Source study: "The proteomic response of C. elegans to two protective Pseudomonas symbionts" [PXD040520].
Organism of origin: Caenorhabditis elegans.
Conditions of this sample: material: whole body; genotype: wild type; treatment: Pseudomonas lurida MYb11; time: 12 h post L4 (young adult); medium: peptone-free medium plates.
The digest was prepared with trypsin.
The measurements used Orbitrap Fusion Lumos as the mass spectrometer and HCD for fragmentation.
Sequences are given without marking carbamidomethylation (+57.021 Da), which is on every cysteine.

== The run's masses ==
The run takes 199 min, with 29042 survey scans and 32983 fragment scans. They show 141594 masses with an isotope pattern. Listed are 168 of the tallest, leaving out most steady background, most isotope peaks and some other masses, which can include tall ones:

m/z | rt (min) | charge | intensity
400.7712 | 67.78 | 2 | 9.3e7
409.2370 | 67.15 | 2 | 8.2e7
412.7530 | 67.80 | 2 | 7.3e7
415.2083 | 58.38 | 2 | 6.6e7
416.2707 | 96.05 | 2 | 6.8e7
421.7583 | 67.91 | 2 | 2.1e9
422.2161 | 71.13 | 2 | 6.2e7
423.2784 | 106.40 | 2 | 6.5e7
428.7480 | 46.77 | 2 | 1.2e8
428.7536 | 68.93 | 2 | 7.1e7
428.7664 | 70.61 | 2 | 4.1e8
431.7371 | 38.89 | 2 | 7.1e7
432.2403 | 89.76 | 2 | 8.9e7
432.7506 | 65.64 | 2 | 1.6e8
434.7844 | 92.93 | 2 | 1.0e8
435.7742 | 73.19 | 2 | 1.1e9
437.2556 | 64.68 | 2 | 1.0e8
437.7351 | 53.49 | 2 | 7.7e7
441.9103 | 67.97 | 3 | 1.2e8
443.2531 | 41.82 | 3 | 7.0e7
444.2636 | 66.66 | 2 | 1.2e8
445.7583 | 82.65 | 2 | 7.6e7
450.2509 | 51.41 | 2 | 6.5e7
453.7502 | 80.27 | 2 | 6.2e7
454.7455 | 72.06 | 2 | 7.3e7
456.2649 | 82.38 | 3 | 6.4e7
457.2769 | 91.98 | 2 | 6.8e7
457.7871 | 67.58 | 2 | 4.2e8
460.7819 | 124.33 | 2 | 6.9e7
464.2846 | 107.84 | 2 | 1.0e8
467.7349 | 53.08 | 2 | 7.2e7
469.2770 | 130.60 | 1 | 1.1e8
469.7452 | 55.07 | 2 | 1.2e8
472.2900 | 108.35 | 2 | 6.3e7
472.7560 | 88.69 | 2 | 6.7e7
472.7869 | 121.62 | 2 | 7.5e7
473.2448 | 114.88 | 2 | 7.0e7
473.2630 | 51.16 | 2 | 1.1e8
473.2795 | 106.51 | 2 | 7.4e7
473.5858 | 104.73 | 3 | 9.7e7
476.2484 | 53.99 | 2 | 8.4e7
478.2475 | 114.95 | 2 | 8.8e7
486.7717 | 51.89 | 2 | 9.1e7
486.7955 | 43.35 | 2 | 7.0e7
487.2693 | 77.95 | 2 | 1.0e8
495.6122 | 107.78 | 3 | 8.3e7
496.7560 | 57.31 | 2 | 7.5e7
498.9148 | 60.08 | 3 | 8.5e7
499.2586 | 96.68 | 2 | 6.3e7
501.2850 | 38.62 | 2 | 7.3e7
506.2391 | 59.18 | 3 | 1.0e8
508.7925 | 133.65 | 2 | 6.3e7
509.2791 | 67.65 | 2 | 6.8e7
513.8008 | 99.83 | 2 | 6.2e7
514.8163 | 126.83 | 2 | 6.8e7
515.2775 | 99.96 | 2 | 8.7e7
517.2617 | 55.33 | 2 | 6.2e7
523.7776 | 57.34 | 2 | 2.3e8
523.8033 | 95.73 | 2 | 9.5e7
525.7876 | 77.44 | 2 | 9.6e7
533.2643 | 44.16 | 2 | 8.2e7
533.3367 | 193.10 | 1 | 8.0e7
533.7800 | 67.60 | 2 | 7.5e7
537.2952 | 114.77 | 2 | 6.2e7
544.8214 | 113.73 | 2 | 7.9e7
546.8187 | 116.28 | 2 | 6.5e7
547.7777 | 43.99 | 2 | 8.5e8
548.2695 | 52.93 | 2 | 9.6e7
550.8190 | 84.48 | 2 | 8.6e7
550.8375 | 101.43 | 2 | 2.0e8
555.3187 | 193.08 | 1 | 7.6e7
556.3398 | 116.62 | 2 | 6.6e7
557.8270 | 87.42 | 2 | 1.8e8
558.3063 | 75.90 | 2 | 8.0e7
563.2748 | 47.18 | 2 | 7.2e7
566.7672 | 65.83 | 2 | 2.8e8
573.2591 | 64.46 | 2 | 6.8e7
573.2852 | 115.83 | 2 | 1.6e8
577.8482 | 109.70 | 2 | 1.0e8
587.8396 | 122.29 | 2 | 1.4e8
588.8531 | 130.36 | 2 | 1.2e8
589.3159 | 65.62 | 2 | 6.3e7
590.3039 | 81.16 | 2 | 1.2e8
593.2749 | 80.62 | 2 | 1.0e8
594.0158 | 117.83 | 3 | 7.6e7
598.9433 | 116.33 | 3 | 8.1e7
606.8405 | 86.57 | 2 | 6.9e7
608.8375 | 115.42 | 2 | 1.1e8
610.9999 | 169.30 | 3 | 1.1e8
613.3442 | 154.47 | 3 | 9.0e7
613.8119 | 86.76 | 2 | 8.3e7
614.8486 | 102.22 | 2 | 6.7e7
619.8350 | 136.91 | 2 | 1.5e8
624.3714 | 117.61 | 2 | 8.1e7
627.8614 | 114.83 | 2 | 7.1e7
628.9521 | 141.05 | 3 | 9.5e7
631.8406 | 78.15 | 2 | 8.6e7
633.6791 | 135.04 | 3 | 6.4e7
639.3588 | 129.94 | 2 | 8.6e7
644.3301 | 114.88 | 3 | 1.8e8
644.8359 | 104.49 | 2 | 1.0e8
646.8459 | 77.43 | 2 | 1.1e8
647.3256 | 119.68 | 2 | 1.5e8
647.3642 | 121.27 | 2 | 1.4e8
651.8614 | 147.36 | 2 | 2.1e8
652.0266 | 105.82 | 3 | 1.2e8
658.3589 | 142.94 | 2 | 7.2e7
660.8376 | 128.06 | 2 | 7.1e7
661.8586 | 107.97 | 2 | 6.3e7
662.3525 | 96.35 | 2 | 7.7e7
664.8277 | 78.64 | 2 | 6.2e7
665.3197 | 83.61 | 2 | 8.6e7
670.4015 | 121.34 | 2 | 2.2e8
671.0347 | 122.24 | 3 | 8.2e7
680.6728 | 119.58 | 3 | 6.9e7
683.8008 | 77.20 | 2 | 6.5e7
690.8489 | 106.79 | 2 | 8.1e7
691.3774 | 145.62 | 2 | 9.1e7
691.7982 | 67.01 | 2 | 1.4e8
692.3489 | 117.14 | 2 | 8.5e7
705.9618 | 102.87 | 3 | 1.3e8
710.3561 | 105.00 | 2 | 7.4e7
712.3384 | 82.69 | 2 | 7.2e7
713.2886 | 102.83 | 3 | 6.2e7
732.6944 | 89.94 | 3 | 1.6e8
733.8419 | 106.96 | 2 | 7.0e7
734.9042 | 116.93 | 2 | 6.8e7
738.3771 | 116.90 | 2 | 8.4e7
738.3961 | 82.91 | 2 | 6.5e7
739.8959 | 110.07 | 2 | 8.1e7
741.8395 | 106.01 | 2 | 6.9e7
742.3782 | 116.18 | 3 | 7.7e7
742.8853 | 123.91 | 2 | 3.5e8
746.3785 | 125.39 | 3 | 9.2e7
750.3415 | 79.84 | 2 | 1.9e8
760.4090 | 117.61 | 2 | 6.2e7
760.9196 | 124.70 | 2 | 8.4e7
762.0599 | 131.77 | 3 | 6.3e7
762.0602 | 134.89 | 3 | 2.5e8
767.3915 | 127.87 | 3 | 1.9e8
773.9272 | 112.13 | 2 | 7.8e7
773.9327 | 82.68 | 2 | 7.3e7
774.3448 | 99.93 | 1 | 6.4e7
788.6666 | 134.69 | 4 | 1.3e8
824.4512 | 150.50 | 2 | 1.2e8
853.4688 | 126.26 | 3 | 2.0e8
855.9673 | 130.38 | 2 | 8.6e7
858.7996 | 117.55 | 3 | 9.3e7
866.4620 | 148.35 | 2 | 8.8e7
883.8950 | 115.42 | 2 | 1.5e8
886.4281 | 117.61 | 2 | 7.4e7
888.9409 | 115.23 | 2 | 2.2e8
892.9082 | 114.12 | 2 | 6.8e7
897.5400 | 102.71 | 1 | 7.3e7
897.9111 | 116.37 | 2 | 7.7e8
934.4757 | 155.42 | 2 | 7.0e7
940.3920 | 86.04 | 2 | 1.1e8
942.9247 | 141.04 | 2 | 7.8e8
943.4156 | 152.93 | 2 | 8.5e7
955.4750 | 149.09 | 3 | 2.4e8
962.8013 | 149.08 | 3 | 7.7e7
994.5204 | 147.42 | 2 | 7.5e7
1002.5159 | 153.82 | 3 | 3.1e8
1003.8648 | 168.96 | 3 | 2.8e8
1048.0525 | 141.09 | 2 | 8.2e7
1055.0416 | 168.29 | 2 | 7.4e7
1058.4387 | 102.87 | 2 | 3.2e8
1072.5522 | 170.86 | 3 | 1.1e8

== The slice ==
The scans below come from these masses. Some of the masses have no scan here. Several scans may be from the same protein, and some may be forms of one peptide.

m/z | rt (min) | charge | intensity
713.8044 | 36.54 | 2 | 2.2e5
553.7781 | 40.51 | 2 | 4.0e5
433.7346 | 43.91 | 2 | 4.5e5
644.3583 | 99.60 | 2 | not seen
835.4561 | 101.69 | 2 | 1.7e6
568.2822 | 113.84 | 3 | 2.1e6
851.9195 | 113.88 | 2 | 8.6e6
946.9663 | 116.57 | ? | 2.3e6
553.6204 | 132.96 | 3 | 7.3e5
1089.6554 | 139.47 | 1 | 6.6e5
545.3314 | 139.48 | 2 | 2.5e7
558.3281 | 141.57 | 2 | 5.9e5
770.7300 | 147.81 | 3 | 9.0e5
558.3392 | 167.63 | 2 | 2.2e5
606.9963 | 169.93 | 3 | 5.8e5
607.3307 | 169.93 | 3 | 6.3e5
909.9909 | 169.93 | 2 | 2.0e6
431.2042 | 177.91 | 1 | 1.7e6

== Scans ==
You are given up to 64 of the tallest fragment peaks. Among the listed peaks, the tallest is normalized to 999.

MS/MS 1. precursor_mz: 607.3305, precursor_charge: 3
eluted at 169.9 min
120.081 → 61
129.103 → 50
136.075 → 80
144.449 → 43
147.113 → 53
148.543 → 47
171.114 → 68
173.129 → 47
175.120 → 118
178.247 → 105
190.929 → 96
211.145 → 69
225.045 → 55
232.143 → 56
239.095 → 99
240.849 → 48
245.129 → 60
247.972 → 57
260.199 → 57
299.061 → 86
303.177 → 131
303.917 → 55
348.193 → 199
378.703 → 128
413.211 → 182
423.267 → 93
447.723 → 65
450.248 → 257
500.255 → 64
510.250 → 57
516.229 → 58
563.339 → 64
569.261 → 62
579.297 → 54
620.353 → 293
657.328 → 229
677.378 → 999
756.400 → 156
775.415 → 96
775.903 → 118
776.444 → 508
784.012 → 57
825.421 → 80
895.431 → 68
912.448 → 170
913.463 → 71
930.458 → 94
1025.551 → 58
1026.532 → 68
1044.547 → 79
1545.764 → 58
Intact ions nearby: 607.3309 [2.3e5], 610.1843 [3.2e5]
Fragment ions: y1 +R 175.120, y2 +G 232.143, y3 +A 303.177, y4 +F 450.248, y5 +L 563.339, y6 +G 620.353, y7 +G 677.378, y8 +V 776.444, b4 413.211, b5 +P 510.250, b6 +F 657.328, b7 +V 756.400, b9 +SS 930.458, b8-H2O 825.421, b9-H2O 912.448, internal GL 171.114, internal LP 211.145, internal PF 245.129, imm(F) 120.081
Ranking:
1. SPDLPFVSSIVGGLFAGR as its M+1 isotope (confidence 0.98)

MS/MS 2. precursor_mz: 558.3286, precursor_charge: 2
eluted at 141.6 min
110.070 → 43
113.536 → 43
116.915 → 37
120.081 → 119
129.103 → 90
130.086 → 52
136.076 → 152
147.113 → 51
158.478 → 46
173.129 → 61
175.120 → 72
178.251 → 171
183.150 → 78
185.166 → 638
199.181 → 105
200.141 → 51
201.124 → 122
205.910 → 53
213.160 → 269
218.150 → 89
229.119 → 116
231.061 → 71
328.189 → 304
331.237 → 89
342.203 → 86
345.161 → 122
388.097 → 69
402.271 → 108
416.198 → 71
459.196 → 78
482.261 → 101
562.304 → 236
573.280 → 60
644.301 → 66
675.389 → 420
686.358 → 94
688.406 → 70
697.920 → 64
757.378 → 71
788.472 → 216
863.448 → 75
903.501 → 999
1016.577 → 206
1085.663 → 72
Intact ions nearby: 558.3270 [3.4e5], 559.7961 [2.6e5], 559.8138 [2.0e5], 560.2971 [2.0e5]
Fragment ions: y1 +K 147.113, y2 +A 218.150, y3 +L 331.237, y4 +A 402.271, y5 +C 562.304, y6 +L 675.389, y7 +I 788.472, y8 +D 903.501, y9 +L 1016.577, b2 +VL 213.160, b3 +D 328.189, y1-H2O 129.103, y1-NH3 130.086, y2-H2O 200.141, y2-NH3 201.124, a2 185.166, internal LD 229.119, internal LDI 342.203, internal LCA 345.161, internal CALA 416.198
Ranking:
1. VLDILCALAK (confidence 0.99)

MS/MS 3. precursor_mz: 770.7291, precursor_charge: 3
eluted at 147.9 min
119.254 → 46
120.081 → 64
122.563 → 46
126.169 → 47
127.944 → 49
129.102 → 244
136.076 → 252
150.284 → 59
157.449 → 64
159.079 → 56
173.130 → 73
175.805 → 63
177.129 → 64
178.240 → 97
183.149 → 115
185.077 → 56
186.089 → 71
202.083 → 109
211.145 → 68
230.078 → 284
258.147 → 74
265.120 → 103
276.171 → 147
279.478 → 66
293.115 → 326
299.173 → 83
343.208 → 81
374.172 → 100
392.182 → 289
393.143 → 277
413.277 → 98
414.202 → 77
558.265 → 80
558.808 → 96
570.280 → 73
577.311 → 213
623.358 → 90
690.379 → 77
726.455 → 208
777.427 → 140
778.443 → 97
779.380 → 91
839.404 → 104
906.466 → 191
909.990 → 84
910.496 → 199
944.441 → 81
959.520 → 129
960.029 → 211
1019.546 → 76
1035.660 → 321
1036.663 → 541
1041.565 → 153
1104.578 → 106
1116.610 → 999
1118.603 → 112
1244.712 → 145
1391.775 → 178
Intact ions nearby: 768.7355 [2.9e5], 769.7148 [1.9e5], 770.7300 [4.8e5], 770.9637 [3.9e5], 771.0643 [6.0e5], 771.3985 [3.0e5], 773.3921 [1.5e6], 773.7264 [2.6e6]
Fragment ions: y3 +PAR 343.208, y5 +SF 577.311, y7 +SI 777.427, y8 +E 906.466, y9 +I 1019.546, y10 +P 1116.610, y10^2+ 558.808, y11 +K 1244.712, y12 +F 1391.775, y16^2+ 909.990, y17^2+ +V 959.520, b2 +ND 230.078, b3 +Y 393.143, a2 202.083, internal NAL 299.173, internal YVE-H2O 374.172, internal YVE 392.182, internal VENA 414.202, imm(F) 120.081, imm(Y) 136.076, y17^2+ isotope 960.029
Ranking:
1. NDYVENALFKPIESISFPAR (confidence 0.99)

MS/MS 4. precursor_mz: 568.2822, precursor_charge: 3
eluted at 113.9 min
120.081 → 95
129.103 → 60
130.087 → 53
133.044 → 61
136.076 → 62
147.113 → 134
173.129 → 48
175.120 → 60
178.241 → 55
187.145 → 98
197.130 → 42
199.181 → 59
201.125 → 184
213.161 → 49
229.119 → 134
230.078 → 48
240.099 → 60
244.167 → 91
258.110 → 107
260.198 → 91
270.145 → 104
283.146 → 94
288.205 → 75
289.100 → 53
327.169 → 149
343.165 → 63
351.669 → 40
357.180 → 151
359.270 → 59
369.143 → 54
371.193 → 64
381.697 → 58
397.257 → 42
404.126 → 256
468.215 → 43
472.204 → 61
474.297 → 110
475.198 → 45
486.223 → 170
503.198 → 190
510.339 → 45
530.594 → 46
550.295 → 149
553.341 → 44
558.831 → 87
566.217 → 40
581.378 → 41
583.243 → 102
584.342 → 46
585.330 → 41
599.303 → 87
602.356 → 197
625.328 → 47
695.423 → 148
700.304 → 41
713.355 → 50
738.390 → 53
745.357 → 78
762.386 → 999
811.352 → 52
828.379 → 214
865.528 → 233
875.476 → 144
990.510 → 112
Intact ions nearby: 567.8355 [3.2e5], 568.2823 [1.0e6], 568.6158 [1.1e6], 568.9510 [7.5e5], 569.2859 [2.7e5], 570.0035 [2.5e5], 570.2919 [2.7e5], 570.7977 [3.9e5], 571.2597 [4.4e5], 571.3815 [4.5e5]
Fragment ions: y1 +K 147.113, y2 +L 260.198, y3 +V 359.270, y4 +D 474.297, y5 +Q 602.356, y6 +C 762.386, y6^2+ 381.697, y7 +I 875.476, y8 +D 990.510, b2 +VE 229.119, b3 +Q 357.180, b4 +E 486.223, b5 +L 599.303, b6 +N 713.355, b7 +D 828.379, y1-H2O 129.103, y1-NH3 130.087, y5-H2O 584.342, y5-NH3 585.330, y6-NH3 745.357, b4-H2O 468.215, b7-NH3 811.352, a2 201.125, internal VL 213.161, internal ND 230.078, internal EQ-H2O 240.099, internal EQ 258.110, internal CQ 289.100, internal LND 343.165, internal QEL 371.193, internal CQD 404.126, internal ELND 472.204, internal NDIC 503.198, imm(C(cam)) 133.044
Ranking:
1. VEQELNDICQDVLK (confidence 0.99)

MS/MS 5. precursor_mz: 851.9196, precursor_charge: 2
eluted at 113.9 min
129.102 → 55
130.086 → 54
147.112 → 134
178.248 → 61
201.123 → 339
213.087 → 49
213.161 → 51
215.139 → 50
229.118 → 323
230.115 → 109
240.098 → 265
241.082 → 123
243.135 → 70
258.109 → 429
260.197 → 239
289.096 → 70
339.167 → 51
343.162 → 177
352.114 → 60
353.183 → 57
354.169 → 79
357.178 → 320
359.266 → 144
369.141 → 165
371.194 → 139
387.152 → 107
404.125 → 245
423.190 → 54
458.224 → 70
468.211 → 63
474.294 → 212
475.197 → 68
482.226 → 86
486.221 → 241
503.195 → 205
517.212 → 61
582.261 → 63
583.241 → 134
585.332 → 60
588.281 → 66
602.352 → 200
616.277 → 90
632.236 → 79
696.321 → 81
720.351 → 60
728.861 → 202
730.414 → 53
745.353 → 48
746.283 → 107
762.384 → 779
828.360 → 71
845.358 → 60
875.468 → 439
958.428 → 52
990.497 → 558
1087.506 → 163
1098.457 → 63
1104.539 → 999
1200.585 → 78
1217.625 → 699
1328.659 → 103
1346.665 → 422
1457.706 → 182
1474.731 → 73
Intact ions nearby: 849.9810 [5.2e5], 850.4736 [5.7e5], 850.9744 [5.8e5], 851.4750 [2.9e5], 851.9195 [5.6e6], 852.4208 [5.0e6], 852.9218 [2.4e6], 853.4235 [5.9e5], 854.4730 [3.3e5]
The same neutral mass as scan 4, in a different charge state and at about the same time. The peaks in common include that scan's y1, y2, y3, y4, y5, y6, y7 and y8.
Fragment ions: y1 +K 147.112, y2 +L 260.197, y3 +V 359.266, y4 +D 474.294, y5 +Q 602.352, y6 +C 762.384, y7 +I 875.468, y8 +D 990.497, y9 +N 1104.539, y10 +L 1217.625, y11 +E 1346.665, y12 +Q 1474.731, b2 +VE 229.118, b3 +Q 357.178, b4 +E 486.221, y1-H2O 129.102, y1-NH3 130.086, y6-NH3 745.353, y9-NH3 1087.506, y10-NH3 1200.585, y11-H2O 1328.659, y12-NH3 1457.706, y12-H2O^2+ 728.861, b3-H2O 339.167, b4-H2O 468.211, b6-NH3 696.321, a2 201.123, a4 458.224, internal VL 213.161, internal EL-CO 215.139, internal EQ-CO 230.115, internal EQ-H2O 240.098, internal EL 243.135, internal EQ 258.109, internal CQ 289.096, internal LND 343.162, internal QEL-H2O 353.183, internal EQE-H2O 369.141, internal QEL 371.194, internal EQE 387.152, internal CQD 404.125, internal NDIC 503.195, internal DICQ 517.212
Ranking:
1. VEQELNDICQDVLK (confidence 0.99)

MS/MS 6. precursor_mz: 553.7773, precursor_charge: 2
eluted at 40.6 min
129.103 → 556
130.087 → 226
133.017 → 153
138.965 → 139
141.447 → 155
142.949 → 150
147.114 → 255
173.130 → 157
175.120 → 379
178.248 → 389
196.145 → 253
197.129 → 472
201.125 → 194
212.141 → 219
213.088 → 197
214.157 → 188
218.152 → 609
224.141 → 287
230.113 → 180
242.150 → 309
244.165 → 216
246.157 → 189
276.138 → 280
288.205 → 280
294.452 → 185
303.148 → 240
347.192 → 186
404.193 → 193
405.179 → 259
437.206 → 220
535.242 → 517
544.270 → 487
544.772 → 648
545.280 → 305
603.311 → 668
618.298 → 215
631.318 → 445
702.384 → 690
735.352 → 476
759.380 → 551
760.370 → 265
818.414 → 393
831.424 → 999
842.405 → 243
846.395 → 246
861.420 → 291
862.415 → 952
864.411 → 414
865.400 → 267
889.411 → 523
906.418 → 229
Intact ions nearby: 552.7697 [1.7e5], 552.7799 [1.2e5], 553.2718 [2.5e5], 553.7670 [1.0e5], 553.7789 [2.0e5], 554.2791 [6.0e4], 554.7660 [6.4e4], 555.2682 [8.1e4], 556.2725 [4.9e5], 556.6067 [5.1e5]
Fragment ions: y1 +R 175.120, b3 +W(kyn)VD 405.179, b5 +VV 603.311, b6 +V 702.384, parent-H2O^2+ 544.772
Ranking:
1. W(kyn)VDVVVDDR (confidence 0.40)
2. M(ox)KEVADELR (confidence 0.20)
3. something else (confidence 0.40)

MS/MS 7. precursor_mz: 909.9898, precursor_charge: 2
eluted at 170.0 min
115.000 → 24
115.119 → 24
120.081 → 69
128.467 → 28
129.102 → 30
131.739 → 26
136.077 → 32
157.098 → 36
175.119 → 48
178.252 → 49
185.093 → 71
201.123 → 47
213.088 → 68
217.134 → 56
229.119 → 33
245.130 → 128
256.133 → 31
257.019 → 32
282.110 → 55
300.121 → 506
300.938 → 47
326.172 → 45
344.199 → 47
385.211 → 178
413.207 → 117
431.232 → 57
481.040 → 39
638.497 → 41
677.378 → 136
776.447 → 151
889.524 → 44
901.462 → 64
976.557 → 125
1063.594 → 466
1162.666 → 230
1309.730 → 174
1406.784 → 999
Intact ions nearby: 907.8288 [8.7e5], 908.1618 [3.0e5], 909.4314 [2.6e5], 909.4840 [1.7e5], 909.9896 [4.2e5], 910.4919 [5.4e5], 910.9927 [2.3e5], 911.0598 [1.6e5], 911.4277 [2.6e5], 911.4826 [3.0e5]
Fragment ions: y1 +R 175.119, y7 677.378, y8 +V 776.447, y9 +I 889.524, y10 +S 976.557, y11 +S 1063.594, y12 +V 1162.666, y13 +F 1309.730, y14 +P 1406.784, b2 +SP 185.093, b3 +D 300.121, b4 +L 413.207, b3-H2O 282.110, a2 157.098, a4 385.211, internal SI 201.123, internal PD 213.088, internal PF-CO 217.134, internal DL 229.119, internal PF 245.130, internal PDL 326.172, internal PFV 344.199, internal PFVS 431.232, imm(F) 120.081
Ranking:
1. SPDLPFVSSIVGGLFAGR (confidence 0.99)

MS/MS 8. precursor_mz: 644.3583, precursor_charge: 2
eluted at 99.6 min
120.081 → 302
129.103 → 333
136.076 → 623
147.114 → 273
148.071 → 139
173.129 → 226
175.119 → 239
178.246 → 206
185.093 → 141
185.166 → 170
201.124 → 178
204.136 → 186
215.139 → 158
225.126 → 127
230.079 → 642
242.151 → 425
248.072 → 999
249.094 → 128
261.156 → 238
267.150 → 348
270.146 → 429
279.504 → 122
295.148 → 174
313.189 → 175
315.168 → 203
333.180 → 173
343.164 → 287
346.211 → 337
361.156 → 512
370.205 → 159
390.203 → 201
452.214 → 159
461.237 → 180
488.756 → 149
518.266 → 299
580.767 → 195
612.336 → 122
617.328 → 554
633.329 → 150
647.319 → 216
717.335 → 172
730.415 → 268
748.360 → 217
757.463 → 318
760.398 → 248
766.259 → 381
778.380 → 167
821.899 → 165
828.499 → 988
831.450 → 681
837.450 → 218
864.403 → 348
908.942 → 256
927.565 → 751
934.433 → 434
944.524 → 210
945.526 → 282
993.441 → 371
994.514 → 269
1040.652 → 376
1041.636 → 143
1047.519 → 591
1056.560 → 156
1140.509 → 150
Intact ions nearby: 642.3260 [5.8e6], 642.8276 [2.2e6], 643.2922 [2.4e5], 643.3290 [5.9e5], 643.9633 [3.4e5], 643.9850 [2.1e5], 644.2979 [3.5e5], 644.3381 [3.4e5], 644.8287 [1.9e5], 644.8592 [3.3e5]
Fragment ions: y1 +K 147.114, y3 +AQ 346.211, y7 757.463, y8 +A 828.499, y9 +V 927.565, y10 +L 1040.652, b2 +SC 248.072, b3 +L 361.156, y1-H2O 129.103, internal VAA 242.151, internal IAQ 313.189
Ranking:
1. SCLVAANIIAQK (confidence 0.99)

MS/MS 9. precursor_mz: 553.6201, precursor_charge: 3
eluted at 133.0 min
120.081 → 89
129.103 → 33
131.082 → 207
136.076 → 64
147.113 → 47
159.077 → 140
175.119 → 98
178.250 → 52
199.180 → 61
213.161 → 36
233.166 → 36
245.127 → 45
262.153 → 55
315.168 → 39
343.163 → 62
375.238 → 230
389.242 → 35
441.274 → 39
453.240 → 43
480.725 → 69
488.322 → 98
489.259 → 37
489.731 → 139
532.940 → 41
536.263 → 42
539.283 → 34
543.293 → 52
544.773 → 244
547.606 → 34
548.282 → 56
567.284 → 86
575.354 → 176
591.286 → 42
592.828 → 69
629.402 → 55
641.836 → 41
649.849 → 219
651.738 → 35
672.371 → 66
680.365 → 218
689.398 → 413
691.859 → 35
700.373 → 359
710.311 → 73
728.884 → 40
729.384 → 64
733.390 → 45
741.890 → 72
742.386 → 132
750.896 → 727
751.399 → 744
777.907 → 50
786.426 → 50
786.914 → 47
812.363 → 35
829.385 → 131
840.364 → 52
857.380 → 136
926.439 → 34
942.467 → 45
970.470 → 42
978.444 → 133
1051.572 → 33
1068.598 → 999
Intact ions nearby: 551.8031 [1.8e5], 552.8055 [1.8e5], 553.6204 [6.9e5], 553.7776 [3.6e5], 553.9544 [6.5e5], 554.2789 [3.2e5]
Fragment ions: -
Ranking: no confident match

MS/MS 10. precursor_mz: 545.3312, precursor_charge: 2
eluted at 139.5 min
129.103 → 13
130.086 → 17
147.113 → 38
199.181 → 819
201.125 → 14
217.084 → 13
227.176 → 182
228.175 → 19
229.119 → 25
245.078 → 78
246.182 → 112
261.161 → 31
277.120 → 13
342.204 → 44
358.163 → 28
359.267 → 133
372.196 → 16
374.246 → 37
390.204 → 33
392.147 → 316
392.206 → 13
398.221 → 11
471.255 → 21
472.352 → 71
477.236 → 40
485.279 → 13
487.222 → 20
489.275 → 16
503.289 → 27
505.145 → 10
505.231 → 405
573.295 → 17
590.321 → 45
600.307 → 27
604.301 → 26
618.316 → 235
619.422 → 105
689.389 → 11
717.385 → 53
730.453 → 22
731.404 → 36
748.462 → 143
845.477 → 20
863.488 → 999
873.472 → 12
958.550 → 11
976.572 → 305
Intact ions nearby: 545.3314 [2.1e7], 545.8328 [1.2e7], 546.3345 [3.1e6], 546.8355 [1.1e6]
Fragment ions: y1 +K 147.113, y2 +V 246.182, y3 +I 359.267, y4 +L 472.352, y5 +F 619.422, y6 +E 748.462, y7 +D 863.488, y8 +L 976.572, b2 +LL 227.176, b3 +D 342.204, b5 +EF 618.316, b6 +L 731.404, y1-H2O 129.103, y1-NH3 130.086, y6-H2O 730.453, y7-H2O 845.477, b5-H2O 600.307, a2 199.181, a5 590.321, internal LD-CO 201.125, internal DE-CO 217.084, internal LD 229.119, internal DE 245.078, internal FL 261.161, internal EF 277.120, internal LDE 358.163, internal EFL-H2O 372.196, internal FLI 374.246, internal EFL 390.204, internal DEF 392.147, internal EFLI 503.289, internal LDEF 505.231
Ranking:
1. LLDEFLIVK (confidence 0.99)

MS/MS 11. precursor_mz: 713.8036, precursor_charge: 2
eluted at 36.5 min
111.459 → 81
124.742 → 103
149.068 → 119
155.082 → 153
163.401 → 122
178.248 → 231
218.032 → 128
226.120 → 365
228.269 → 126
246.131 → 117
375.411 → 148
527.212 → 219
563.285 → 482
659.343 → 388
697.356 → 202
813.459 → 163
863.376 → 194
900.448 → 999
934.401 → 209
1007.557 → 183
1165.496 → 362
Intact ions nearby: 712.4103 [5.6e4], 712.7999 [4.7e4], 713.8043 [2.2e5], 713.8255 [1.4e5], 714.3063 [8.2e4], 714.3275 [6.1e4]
Fragment ions: y7 863.376, y8 +A 934.401, y11 +SGS 1165.496
Ranking:
1. FNSGSACESNPTR (confidence 0.90)

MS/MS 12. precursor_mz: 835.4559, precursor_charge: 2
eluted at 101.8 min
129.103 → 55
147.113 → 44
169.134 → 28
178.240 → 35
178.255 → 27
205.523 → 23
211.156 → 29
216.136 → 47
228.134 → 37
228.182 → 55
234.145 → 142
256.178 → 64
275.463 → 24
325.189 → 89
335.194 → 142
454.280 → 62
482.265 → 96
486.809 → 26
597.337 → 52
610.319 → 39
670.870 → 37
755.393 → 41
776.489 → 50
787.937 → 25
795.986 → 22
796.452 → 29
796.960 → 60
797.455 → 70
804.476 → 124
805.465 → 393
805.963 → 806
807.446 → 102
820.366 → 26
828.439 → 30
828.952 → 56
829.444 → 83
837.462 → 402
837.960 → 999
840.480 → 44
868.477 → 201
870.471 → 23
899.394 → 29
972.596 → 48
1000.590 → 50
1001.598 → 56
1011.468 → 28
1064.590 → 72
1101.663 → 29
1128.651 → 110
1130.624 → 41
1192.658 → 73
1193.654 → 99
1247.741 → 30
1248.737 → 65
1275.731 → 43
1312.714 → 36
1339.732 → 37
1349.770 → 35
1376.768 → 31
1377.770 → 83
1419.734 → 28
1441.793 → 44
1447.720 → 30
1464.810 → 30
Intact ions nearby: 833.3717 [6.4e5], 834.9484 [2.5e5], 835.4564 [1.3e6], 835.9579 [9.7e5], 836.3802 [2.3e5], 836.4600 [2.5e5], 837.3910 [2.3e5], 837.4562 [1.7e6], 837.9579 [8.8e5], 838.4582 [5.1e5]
Fragment ions: -
Ranking: no peptide assigned

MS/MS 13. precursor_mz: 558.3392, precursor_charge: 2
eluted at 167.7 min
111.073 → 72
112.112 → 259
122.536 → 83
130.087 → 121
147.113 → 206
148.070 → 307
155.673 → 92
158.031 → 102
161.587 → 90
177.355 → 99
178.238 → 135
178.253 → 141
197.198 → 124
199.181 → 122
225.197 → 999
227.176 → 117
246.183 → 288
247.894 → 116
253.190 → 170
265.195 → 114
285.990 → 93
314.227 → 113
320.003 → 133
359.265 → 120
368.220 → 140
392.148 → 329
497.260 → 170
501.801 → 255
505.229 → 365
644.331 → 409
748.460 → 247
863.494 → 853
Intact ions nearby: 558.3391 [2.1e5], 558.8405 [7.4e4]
Compared with scan 10, this peptide measures about 26.02 Da heavier. Recurring here: that scan's y1, y2, y3, y6 and y7. Shifted by that mass: scan 10's b2 to 253.190, b3 to 368.220, b5 to 644.331.
Fragment ions: y1 +K 147.113, y2 +V 246.183, y3 +I 359.265, y6 +EFL 748.460, y7 +D 863.494, b2 +(+26)-LL 253.190, b3 +D 368.220, b4 +E 497.260, b5 +F 644.331, y1-NH3 130.087, a1 112.112, a2 225.197, internal LI-CO 199.181, internal LI 227.176, internal DEF 392.148, internal LDEF 505.229
Ranking:
1. (+26)-LLDEFLIVK (confidence 0.90)

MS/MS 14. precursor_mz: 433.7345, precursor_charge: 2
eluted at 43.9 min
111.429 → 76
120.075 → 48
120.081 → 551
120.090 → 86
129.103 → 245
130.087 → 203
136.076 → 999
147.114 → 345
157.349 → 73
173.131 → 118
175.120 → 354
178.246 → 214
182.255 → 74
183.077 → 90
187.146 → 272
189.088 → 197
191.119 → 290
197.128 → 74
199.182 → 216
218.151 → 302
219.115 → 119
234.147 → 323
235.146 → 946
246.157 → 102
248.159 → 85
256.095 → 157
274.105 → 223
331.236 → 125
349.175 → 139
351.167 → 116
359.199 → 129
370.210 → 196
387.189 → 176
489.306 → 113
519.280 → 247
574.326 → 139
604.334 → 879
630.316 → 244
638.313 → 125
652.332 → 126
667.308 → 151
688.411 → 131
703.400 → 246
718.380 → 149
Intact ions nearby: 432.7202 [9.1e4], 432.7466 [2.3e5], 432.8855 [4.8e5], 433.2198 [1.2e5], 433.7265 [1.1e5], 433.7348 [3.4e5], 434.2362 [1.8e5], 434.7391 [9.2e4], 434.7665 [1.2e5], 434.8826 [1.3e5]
Fragment ions: y1 +K 147.114, y2 +A 218.151, y3 +I 331.236, y5 +SA 489.306, y6 +D 604.334, y7 +V 703.400, y1-H2O 129.103, y1-NH3 130.087, a2 235.146, internal DSA-H2O 256.095, internal DSA 274.105, internal DSAI 387.189, imm(Y) 136.076
Ranking:
1. YVDSAIAK (confidence 0.99)

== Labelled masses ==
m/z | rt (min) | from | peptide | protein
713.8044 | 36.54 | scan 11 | FNSGSACESNPTR | Ribosomal RNA-processing protein 12-like conserved domain-containing protein (Q965N8)
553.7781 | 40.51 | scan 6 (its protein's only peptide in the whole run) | W(kyn)VDVVVDDR (only a guess) | clp-4, if the peptide is right (rests on one peptide)
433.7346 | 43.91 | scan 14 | YVDSAIAK | Ribosomal RNA-processing protein 12-like conserved domain-containing protein (Q965N8)
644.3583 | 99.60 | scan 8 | SCLVAANIIAQK | Ribosomal RNA-processing protein 12-like conserved domain-containing protein (Q965N8)
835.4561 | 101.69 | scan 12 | not assigned | -
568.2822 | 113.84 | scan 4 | VEQELNDICQDVLK | par-5
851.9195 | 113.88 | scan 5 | VEQELNDICQDVLK | par-5
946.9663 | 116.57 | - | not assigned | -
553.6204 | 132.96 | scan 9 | not assigned | -
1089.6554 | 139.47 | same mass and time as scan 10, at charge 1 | LLDEFLIVK | par-5
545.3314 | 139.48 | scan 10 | LLDEFLIVK | par-5
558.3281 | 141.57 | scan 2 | VLDILCALAK | Ribosomal RNA-processing protein 12-like conserved domain-containing protein (Q965N8)
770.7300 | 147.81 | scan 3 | NDYVENALFKPIESISFPAR | Ribosomal RNA-processing protein 12-like conserved domain-containing protein (Q965N8)
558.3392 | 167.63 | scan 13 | (+26)-LLDEFLIVK | par-5
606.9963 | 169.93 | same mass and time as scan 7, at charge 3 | SPDLPFVSSIVGGLFAGR | lec-12
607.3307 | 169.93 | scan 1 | SPDLPFVSSIVGGLFAGR as its M+1 isotope | lec-12
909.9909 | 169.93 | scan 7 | SPDLPFVSSIVGGLFAGR | lec-12
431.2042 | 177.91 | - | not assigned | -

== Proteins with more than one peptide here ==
- Scans 2, 3, 8, 11 and 14: 5 peptides of Ribosomal RNA-processing protein 12-like conserved domain-containing protein (CELE_Y46E12BL.2, Q965N8). These scans cover residues 18-30, 723-730, 746-755, 809-828 and 932-943 of its 1334 residues.
- Scans 4, 5, 10 and 13: 2 peptides of 14-3-3-like protein 1 (par-5, P41932). These scans cover residues 88-110 of its 248 residues.